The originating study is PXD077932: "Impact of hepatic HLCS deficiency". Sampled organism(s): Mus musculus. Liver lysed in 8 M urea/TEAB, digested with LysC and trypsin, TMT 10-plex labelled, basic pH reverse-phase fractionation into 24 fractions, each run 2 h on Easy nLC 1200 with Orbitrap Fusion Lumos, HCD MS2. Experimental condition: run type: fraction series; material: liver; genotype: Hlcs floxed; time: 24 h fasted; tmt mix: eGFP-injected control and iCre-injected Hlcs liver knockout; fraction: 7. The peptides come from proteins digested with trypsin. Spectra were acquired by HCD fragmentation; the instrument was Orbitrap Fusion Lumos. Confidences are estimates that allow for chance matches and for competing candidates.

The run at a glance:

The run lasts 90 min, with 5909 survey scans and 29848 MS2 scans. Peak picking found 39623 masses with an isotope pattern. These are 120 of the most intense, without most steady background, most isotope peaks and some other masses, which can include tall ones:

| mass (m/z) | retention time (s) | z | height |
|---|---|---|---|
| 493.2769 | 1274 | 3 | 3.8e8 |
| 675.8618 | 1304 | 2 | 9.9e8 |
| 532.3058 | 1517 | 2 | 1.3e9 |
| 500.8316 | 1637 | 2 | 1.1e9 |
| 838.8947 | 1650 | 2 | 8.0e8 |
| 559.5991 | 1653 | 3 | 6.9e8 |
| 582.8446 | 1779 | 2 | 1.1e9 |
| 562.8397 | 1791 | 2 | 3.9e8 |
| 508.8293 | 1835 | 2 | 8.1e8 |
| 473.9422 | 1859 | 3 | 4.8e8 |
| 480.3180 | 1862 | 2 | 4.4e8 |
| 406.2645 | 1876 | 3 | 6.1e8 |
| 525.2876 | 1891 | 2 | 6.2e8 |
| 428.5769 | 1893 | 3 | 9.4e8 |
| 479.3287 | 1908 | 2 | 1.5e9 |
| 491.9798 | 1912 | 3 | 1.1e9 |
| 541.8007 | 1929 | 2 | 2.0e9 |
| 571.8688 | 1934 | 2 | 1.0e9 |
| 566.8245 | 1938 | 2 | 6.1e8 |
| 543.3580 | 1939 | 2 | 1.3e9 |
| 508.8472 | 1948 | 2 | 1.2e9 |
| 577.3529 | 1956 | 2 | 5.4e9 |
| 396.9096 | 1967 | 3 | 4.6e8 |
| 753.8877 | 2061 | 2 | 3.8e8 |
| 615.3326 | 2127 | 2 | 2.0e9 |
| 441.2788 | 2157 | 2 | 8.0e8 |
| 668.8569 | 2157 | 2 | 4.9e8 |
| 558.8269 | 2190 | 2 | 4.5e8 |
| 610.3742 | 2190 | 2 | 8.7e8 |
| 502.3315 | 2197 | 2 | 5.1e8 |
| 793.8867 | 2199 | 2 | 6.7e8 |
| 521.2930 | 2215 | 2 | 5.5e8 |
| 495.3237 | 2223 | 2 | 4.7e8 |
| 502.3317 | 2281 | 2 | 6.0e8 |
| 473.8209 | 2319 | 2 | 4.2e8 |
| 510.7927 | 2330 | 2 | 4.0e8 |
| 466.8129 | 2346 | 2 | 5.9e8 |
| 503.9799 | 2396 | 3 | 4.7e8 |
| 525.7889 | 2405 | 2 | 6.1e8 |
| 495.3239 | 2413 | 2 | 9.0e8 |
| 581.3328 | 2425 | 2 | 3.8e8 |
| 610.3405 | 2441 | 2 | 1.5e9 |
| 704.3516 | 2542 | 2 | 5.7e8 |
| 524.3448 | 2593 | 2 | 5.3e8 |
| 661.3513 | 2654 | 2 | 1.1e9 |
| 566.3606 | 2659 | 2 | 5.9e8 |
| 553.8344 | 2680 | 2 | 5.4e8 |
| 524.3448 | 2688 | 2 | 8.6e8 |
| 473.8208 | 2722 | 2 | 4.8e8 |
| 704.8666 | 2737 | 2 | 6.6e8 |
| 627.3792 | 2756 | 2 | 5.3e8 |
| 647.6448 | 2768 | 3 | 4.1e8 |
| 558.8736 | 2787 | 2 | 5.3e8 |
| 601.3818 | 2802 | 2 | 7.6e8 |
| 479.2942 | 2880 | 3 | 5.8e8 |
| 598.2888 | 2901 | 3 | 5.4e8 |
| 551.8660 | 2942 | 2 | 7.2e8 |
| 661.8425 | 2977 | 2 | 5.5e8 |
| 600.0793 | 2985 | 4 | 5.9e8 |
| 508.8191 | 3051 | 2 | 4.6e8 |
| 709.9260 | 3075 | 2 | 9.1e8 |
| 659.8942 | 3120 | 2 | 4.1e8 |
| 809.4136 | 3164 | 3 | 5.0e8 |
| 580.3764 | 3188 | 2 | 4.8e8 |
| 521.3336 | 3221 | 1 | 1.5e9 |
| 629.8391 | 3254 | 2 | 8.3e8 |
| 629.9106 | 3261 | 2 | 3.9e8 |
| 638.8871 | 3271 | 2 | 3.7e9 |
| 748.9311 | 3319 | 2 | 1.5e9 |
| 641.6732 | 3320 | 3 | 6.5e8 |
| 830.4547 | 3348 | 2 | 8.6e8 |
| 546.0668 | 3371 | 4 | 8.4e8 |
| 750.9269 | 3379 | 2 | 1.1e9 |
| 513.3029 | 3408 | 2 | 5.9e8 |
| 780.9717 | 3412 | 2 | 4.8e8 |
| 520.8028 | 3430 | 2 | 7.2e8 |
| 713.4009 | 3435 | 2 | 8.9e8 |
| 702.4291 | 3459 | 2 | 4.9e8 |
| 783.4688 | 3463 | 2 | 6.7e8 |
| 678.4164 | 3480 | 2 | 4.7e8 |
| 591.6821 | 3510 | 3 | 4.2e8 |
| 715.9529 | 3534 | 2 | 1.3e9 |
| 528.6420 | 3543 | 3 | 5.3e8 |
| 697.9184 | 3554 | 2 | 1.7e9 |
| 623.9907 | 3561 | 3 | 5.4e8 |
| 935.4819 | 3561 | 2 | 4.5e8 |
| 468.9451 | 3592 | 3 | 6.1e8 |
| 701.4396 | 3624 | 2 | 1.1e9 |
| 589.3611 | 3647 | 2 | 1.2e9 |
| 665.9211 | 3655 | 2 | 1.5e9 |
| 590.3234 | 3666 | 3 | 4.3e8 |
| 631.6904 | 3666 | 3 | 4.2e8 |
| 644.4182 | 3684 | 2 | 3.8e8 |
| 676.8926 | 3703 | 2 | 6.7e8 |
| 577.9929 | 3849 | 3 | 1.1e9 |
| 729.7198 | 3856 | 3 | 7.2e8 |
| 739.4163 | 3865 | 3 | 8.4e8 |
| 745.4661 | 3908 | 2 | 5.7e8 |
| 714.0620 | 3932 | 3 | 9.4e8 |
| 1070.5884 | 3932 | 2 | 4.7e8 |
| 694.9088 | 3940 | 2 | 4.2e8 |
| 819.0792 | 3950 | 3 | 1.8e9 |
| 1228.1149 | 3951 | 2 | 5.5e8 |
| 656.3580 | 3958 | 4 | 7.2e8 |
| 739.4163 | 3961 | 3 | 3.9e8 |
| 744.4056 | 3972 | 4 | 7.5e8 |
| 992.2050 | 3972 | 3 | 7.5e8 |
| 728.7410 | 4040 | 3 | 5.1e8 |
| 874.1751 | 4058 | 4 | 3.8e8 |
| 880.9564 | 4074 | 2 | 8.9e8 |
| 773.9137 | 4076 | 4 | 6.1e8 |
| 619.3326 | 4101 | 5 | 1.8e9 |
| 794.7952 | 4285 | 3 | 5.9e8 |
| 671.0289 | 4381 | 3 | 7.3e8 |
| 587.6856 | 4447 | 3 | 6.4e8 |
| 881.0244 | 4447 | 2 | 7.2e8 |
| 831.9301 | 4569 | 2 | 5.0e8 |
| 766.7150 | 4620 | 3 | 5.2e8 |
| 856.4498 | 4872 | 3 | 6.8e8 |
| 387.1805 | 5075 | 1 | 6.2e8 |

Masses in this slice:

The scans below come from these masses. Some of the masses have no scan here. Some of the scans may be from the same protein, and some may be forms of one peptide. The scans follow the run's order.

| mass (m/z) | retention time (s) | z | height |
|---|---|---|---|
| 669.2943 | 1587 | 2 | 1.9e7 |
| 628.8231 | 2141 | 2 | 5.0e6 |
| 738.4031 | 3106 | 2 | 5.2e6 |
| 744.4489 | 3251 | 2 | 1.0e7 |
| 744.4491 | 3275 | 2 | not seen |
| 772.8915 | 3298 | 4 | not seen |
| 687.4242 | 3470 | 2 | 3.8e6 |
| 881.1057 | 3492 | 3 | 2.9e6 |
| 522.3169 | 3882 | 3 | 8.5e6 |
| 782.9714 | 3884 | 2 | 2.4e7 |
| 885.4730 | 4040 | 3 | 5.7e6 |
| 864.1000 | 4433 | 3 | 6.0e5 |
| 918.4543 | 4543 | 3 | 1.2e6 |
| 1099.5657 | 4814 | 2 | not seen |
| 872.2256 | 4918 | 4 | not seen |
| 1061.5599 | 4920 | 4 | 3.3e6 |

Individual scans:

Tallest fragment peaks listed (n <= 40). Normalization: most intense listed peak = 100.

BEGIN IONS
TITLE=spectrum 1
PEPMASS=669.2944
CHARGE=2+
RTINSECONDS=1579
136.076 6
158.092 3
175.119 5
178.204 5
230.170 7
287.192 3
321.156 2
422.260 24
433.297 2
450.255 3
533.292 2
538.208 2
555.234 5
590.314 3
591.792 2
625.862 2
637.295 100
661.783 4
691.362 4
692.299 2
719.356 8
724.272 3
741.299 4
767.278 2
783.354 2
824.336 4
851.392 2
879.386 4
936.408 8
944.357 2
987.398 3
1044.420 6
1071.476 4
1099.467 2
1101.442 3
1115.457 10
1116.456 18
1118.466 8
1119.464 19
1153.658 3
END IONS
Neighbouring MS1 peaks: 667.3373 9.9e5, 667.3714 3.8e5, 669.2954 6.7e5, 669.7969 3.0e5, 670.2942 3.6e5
Sequence: (+229.16)-GYM(+15.99)GEC(+57.02)GYR
Estimated confidence: very strong
Assignments:
y1 175.119
y4 555.234
y6 741.299
b1 287.192
b2 450.255
b5 783.354
y1-17 158.092
y2-17 321.156
y4-17 538.208
y6-17 724.272
y7-64 824.336
y8-64 987.398
b3-64 533.292
b4-64 590.314
b5-64 719.356
b6-64 879.386
b7-64 936.408
b8-64 1099.467
a2 422.260
p-64^2 637.295
immonium Y 136.076
whole tag 230.170

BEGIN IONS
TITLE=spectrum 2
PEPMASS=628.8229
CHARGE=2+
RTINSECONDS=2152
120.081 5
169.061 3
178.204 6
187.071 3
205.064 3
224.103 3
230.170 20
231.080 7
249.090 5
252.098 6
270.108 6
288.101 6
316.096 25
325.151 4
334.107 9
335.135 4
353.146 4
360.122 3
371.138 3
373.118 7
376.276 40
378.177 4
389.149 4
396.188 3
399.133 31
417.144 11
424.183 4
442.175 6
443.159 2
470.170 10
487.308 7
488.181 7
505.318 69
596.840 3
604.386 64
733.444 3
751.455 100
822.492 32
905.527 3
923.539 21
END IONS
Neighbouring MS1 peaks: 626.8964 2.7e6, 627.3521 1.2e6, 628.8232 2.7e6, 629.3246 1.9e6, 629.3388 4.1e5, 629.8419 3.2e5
Sequence: EGM(+15.99)TAFVEK(+229.16)
Estimated confidence: very strong
Assignments:
y1 376.276
y2 505.318
y3 604.386
y4 751.455
y5 822.492
y6 923.539
b2 187.071
b3 334.107
y2-18 487.308
y4-18 733.444
y6-18 905.527
b2-18 169.061
b3-64 270.108
b3-18 316.096
b4-18 417.144
b5-18 488.181
internal GM(+15.99) 205.064
internal M(+15.99)T-18 231.080
internal M(+15.99)T 249.090
immonium F 120.081
whole tag 230.170

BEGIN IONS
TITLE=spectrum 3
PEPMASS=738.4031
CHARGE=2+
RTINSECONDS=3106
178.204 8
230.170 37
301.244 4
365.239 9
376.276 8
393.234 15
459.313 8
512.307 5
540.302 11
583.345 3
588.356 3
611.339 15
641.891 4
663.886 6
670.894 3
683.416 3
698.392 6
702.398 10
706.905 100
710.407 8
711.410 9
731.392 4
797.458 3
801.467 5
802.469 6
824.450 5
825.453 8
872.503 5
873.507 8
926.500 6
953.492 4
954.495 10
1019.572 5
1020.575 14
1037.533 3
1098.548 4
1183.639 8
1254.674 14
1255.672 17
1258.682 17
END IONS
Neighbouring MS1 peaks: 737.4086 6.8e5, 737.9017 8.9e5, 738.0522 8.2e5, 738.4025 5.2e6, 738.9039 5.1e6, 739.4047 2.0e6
Sequence: (+229.16)-YFAVNEM(+15.99)K(+229.16)
Estimated confidence: very strong
Assignments:
y1 376.276
b1 393.234
b2 540.302
b3 611.339
b4 710.407
b5 824.450
b6 953.492
y2-64 459.313
y3-64 588.356
y4-64 702.398
y5-64 801.467
y6-64 872.503
y7-64 1019.572
a1 365.239
a2 512.307
a3 583.345
whole tag 230.170

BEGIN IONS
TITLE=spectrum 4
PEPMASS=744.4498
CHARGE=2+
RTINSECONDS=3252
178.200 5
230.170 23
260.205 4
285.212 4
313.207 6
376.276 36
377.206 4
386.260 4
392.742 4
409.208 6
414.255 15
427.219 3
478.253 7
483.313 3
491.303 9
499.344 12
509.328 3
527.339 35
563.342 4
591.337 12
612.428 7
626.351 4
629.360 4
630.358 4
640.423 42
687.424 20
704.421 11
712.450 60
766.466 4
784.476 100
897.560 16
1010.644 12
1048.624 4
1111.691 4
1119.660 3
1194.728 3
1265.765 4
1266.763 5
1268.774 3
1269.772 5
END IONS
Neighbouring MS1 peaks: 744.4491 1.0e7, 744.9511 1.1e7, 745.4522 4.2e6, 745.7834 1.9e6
Sequence: (+229.16)-M(+15.99)TILPPVDK(+229.16)
Estimated confidence: very strong
Assignments:
y1 376.276
y2 491.303
y4 687.424
y5 784.476
y5^2 392.742
y6 897.560
y7 1010.644
y8 1111.691
b1 377.206
b2 478.253
b3 591.337
b4 704.421
y5-18 766.466
b2-64 414.255
b3-64 527.339
b4-64 640.423
b8-64 1048.624
a3 563.342
p-64^2 712.450
internal PPVD 409.208
whole tag 230.170

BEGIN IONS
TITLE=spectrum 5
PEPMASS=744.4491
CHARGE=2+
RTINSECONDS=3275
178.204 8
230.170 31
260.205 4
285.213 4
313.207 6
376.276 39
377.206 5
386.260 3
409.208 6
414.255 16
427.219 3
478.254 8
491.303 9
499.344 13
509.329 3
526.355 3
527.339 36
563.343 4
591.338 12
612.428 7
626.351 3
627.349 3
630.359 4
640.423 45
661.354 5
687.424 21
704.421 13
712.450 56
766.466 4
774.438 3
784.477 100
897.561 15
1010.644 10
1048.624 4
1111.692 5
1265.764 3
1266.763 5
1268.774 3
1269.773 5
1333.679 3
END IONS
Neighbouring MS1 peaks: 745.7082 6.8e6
The same precursor as scan 4 and at about the same time. Shared peaks include scan 4's b4, y1, y2, y4, y5, y6, y7 and y8.
Sequence: (+229.16)-M(+15.99)TILPPVDK(+229.16)
Estimated confidence: very strong
Assignments:
y1 376.276
y2 491.303
y4 687.424
y5 784.477
y6 897.561
y7 1010.644
y8 1111.692
b1 377.206
b2 478.254
b3 591.338
b4 704.421
y5-18 766.466
b2-64 414.255
b3-64 527.339
b4-64 640.423
b8-64 1048.624
a3 563.343
p-64^2 712.450
internal PPVD 409.208
whole tag 230.170

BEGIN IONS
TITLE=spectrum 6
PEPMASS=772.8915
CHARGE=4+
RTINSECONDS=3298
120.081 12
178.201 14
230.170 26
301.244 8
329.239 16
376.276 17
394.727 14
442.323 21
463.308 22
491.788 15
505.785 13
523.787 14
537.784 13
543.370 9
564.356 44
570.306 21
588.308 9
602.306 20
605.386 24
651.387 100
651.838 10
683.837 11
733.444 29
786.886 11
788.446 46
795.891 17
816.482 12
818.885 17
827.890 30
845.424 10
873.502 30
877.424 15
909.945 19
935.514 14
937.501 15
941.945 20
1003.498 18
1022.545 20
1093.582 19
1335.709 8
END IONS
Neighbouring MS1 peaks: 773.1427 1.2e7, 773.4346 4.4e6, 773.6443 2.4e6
Sequence: (+229.16)-VLYQM(+15.99)GHEYSSNVELASFHSTSK(+229.16)
Estimated confidence: very strong
Assignments:
y1 376.276
y2 463.308
y3 564.356
y4 651.387
y5 788.446
y5^2 394.727
y6 935.514
y7 1022.545
y8 1093.582
y10 1335.709
b1 329.239
b2 442.323
b3 605.386
b4 733.444
b6 937.501
b7^2 537.784
b8^2 602.306
b9^2 683.837
b12^2 827.890
b13^2 877.424
b14^2 941.945
b5-64 816.482
b6-64 873.502
b12-18^2 818.885
a1 301.244
immonium F 120.081
whole tag 230.170

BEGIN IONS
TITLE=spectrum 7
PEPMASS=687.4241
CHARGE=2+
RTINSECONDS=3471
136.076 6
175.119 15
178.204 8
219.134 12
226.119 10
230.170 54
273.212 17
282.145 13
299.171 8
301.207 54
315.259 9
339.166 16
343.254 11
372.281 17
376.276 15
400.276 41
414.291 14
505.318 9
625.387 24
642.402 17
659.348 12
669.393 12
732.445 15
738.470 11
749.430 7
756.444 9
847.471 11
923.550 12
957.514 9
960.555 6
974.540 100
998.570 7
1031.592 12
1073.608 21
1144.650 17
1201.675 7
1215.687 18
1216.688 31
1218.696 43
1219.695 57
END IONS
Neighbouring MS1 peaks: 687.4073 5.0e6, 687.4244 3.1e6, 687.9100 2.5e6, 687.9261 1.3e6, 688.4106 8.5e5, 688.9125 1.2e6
Sequence: (+229.16)-LAIDNLEK(+229.16)
Estimated confidence: very strong
Assignments:
y1 376.276
y2 505.318
y4 732.445
y5 847.471
y6 960.555
y7 1031.592
b1 343.254
b2 414.291
b4 642.402
b5 756.444
b7 998.570
a1 315.259
whole tag 230.170
Probable co-eluting peptide: (+229.16)-AVPQLQGYLR (2+), giving y1 175.119, b2 400.276, b4 625.387, b5 738.470, y6 749.430, b7 923.550, y8 974.540, y9 1073.608

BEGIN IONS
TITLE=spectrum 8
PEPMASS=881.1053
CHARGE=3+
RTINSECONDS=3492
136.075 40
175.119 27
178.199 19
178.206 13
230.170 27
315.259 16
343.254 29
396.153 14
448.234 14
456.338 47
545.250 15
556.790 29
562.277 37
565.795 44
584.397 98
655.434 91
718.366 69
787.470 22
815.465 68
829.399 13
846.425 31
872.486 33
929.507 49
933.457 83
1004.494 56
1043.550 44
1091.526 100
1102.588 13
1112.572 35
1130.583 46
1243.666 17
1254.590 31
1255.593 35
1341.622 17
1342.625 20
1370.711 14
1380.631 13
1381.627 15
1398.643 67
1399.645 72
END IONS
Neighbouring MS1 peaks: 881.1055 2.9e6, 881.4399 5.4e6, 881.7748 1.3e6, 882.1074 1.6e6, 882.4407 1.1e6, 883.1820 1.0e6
Sequence: (+229.16)-ILQAC(+57.02)GGNSLGSYSASQGVNC(+57.02)IR
Estimated confidence: very strong
Assignments:
y1 175.119
y3 448.234
y4 562.277
y6 718.366
y7 846.425
y8 933.457
y9 1004.494
y10 1091.526
y11 1254.590
y12 1341.622
y13 1398.643
b1 343.254
b2 456.338
b3 584.397
b4 655.434
b5 815.465
b6 872.486
b7 929.507
b8 1043.550
b9 1130.583
b10 1243.666
y4-17 545.250
y7-17 829.399
y13-18 1380.631
y13-17 1381.627
b9-18 1112.572
a1 315.259
a5 787.470
a9 1102.588
immonium Y 136.075
whole tag 230.170
y11+i 1255.593
y12+i 1342.625
y13+i 1399.645

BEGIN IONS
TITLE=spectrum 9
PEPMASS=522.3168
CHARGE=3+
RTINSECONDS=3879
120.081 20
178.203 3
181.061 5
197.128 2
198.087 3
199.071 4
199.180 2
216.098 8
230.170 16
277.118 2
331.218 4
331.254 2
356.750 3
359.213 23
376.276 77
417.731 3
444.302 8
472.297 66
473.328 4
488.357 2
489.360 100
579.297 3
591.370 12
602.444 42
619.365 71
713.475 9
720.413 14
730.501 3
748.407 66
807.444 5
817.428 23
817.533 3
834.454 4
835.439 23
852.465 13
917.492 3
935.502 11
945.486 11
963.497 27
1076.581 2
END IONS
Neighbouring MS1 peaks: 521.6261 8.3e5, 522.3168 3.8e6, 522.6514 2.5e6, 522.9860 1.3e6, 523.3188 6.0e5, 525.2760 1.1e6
Sequence: (+229.16)-ELFESQLLK(+229.16)
Estimated confidence: very strong
Assignments:
y1 376.276
y2 489.360
y3 602.444
y4 730.501
y5 817.533
b1 359.213
b2 472.297
b3 619.365
b4 748.407
b5 835.439
b6 963.497
b7 1076.581
y4-17 713.475
b5-18 817.428
b6-18 945.486
a1 331.218
a2 444.302
a3 591.370
a4 720.413
a5 807.444
a6 935.502
internal SQ-18 198.087
internal SQ 216.098
internal FE 277.118
immonium F 120.081
whole tag 230.170

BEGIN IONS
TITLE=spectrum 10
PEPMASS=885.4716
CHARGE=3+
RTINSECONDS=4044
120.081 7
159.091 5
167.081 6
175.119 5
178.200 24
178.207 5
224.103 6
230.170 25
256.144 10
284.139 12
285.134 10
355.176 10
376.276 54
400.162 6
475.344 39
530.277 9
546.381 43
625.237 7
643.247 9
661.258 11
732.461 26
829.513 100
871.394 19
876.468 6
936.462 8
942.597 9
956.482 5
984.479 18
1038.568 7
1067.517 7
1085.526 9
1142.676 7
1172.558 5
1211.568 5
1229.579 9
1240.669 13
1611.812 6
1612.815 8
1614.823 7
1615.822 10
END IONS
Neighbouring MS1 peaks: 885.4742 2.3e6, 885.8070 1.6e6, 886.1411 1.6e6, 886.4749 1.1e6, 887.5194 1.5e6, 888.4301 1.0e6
Sequence: FHDSSSPLLTSGPSVAELPWAVK(+229.16)
Estimated confidence: very strong
Assignments:
y1 376.276
y2 475.344
y3 546.381
y4 732.461
y5 829.513
y6 942.597
y8 1142.676
b2 285.134
b3 400.162
b6 661.258
b8 871.394
b9 984.479
b10 1085.526
b11 1172.558
b12 1229.579
b6-18 643.247
b10-18 1067.517
b12-18 1211.568
a9 956.482
internal PW-28 256.144
internal PW 284.139
internal PWA 355.176
immonium F 120.081
immonium W 159.091
whole tag 230.170

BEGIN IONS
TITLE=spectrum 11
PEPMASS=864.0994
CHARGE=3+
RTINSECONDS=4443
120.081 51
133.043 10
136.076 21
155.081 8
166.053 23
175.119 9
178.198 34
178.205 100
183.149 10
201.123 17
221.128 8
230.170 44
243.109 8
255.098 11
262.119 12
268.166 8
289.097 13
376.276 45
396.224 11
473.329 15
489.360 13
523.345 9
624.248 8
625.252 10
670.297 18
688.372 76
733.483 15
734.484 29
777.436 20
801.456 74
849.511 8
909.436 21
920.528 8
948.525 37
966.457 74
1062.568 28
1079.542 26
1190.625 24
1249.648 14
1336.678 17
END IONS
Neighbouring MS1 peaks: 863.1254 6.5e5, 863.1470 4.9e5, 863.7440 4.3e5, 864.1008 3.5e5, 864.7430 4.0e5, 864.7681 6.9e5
Sequence: (+229.16)-LTEDLFNQVPGIQC(+57.02)NPLQGAM(+15.99)
Estimated confidence: weak
Alternative assignments: (+229.16)-LTEDLFNQVP(+15.99)GIQC(+57.02)NPLQGAM (very weak)
Assignments for the first candidate:
y1 166.053
b4 688.372
b5 801.456
b6 948.525
b7 1062.568
b8 1190.625
a6 920.528
internal PGI 268.166
internal PGIQ 396.224
internal PGIQC(+57.02)N 670.297
immonium F 120.081
immonium C(cam) 133.043
whole tag 230.170

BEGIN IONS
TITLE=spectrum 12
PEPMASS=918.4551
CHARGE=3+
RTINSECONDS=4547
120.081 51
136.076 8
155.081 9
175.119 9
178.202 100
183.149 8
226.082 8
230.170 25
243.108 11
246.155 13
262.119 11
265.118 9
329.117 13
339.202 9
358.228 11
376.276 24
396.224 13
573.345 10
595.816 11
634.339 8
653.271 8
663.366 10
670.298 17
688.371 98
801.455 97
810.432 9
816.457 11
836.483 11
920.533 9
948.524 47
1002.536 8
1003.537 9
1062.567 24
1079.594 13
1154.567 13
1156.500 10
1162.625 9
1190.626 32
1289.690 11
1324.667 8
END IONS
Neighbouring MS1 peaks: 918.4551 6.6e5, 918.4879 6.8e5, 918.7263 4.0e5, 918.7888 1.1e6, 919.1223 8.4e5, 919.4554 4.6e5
Sequence: (+229.16)-LTEDLFNQVPGIQC(+57.02)NPLQGAM(+15.99)Y
Estimated confidence: strong
Assignments:
y2 329.117
b3 573.345
b4 688.371
b5 801.455
b6 948.524
b7 1062.567
b8 1190.626
b9 1289.690
y2-64 265.118
a6 920.533
a8 1162.625
internal PG 155.081
internal NQ 243.108
internal FN 262.119
internal PLQ 339.202
internal PGIQ 396.224
internal PGIQC(+57.02)N 670.298
immonium F 120.081
immonium Y 136.076
whole tag 230.170

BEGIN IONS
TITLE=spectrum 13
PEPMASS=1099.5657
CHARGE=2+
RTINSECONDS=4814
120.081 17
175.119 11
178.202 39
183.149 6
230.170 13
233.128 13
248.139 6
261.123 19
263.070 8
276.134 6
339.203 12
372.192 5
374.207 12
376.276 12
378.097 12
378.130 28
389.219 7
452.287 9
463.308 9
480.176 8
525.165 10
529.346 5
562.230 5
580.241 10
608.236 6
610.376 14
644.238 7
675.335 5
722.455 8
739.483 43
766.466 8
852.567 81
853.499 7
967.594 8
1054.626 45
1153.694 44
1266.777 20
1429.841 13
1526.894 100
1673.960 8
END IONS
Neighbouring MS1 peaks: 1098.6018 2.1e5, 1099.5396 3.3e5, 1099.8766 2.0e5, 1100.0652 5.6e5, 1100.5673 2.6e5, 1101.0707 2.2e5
Sequence: FDDM(+15.99)FPYLVSDIPIQLLR
Estimated confidence: very strong
Assignments:
y1 175.119
y4 529.346
y6 739.483
y7 852.567
y8 967.594
y9 1054.626
y10 1153.694
y11 1266.777
y12 1429.841
y13 1526.894
y14 1673.960
b3 378.130
b4 525.165
y6-17 722.455
b5-64 608.236
internal PY-28 233.128
internal PY 261.123
internal DM(+15.99) 263.070
internal PIQ 339.203
internal PYL 374.207
internal DDM(+15.99) 378.097
internal IPIQ 452.287
internal PYLVSD 675.335
immonium F 120.081

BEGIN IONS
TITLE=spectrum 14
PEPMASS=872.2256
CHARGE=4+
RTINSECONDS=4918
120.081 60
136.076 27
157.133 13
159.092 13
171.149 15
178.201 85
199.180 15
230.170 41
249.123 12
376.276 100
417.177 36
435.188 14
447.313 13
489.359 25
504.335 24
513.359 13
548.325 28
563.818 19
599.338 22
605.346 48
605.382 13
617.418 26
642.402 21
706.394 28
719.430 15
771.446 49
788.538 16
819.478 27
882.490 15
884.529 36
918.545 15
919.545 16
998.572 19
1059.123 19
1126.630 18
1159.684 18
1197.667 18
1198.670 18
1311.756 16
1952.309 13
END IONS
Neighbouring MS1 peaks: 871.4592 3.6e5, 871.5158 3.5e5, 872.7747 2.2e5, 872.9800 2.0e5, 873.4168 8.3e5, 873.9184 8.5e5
Sequence: (+229.16)-GLIEELNQALETFEQDPAVGAIVLTGGDK(+229.16)
Estimated confidence: very strong
Assignments:
y1 376.276
y3 548.325
y4 605.346
y5 706.394
y6 819.478
y7 918.545
y10 1159.684
b3 513.359
b4 642.402
b5 771.446
b6 884.529
b7 998.572
b8 1126.630
b9 1197.667
internal TF 249.123
immonium F 120.081
whole tag 230.170
y7+i 919.545
b9+i 1198.670

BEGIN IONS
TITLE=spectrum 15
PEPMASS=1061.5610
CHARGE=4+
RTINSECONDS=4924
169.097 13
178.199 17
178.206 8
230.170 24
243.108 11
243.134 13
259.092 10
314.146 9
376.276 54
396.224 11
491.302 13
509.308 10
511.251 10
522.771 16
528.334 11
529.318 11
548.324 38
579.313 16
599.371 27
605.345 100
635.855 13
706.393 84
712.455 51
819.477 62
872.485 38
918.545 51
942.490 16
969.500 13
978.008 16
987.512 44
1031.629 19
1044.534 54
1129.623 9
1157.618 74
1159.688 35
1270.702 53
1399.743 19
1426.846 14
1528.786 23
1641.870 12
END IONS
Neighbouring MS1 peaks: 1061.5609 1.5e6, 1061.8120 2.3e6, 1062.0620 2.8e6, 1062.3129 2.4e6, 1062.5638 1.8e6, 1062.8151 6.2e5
Relative to scan 14, the neutral mass is about 757.34 Da heavier. The peaks in common include that scan's y1, y3, y4, y5, y6, y7 and y10. Moved by the same mass: scan 14's b3 to 1270.702 (b10 here), b4 to 1399.743 (b11 here), b5 to 1528.786 (b12 here), b6 to 1641.870 (b13 here).
Sequence: (+229.16)-ALNALC(+57.02)N(+0.98)GLIEELNQALETFEQDPAVGAIVLTGGDK(+229.16)
Estimated confidence: very strong
Assignments:
y1 376.276
y2 491.302
y3 548.324
y4 605.345
y5 706.393
y6 819.477
y7 918.545
y8 1031.629
y10 1159.688
y13 1426.846
b3 528.334
b4 599.371
b5 712.455
b6 872.485
b7 987.512
b8 1044.534
b9 1157.618
b10 1270.702
b11 1399.743
b12 1528.786
b13 1641.870
b7-18 969.500
a9 1129.623
internal PA 169.097
internal NQ 243.108
internal IE 243.134
internal EE 259.092
internal NQA 314.146
internal PAVGA 396.224
internal PAVGAI 509.308
whole tag 230.170

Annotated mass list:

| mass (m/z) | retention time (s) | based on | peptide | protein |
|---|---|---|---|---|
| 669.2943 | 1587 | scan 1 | (+229.16)-GYM(+15.99)GEC(+57.02)GYR | Gpt2 |
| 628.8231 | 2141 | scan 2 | EGM(+15.99)TAFVEK(+229.16) | Echs1 |
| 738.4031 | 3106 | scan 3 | (+229.16)-YFAVNEM(+15.99)K(+229.16) | Cyp7b1 |
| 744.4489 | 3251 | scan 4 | (+229.16)-M(+15.99)TILPPVDK(+229.16) | Gpt2 |
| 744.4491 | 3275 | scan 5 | (+229.16)-M(+15.99)TILPPVDK(+229.16) | Gpt2 |
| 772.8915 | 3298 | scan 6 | (+229.16)-VLYQM(+15.99)GHEYSSNVELASFHSTSK(+229.16) | Gpt2 |
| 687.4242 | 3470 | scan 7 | (+229.16)-LAIDNLEK(+229.16) | Bnip1 |
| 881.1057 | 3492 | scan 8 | (+229.16)-ILQAC(+57.02)GGNSLGSYSASQGVNC(+57.02)IR | Gpt2 |
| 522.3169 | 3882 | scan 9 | (+229.16)-ELFESQLLK(+229.16) | Cyp7b1 |
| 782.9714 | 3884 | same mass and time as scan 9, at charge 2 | (+229.16)-ELFESQLLK(+229.16) | Cyp7b1 |
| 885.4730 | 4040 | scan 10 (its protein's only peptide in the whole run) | FHDSSSPLLTSGPSVAELPWAVK(+229.16) | Eps15 (rests on one peptide) |
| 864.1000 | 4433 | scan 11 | (+229.16)-LTEDLFNQVPGIQC(+57.02)NPLQGAM(+15.99) (site uncertain) | Gpt2 |
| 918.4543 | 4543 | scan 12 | (+229.16)-LTEDLFNQVPGIQC(+57.02)NPLQGAM(+15.99)Y | Gpt2 |
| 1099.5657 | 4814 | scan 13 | FDDM(+15.99)FPYLVSDIPIQLLR | Cyp7b1 |
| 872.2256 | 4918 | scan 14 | (+229.16)-GLIEELNQALETFEQDPAVGAIVLTGGDK(+229.16) | Echs1 |
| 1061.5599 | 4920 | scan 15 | (+229.16)-ALNALC(+57.02)N(+0.98)GLIEELNQALETFEQDPAVGAIVLTGGDK(+229.16) | Echs1 |

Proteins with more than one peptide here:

- Scans 1, 4, 5, 6, 8, 11 and 12: 6 peptides of Alanine aminotransferase 2 (Gpt2, Q8BGT5). These scans cover residues 138-160, 318-349, 418-439 and 494-502 of its 522 residues.
- Scans 2, 14 and 15: 3 peptides of Enoyl-CoA hydratase, mitochondrial (Echs1, Q8BH95). These scans cover residues 57-92 and 274-282 of its 290 residues.
- Scans 3, 9 and 13: 3 peptides of Cytochrome P450 7B1 (Cyp7b1, Q60991). These scans cover residues 161-169, 217-234 and 451-458 of its 507 residues.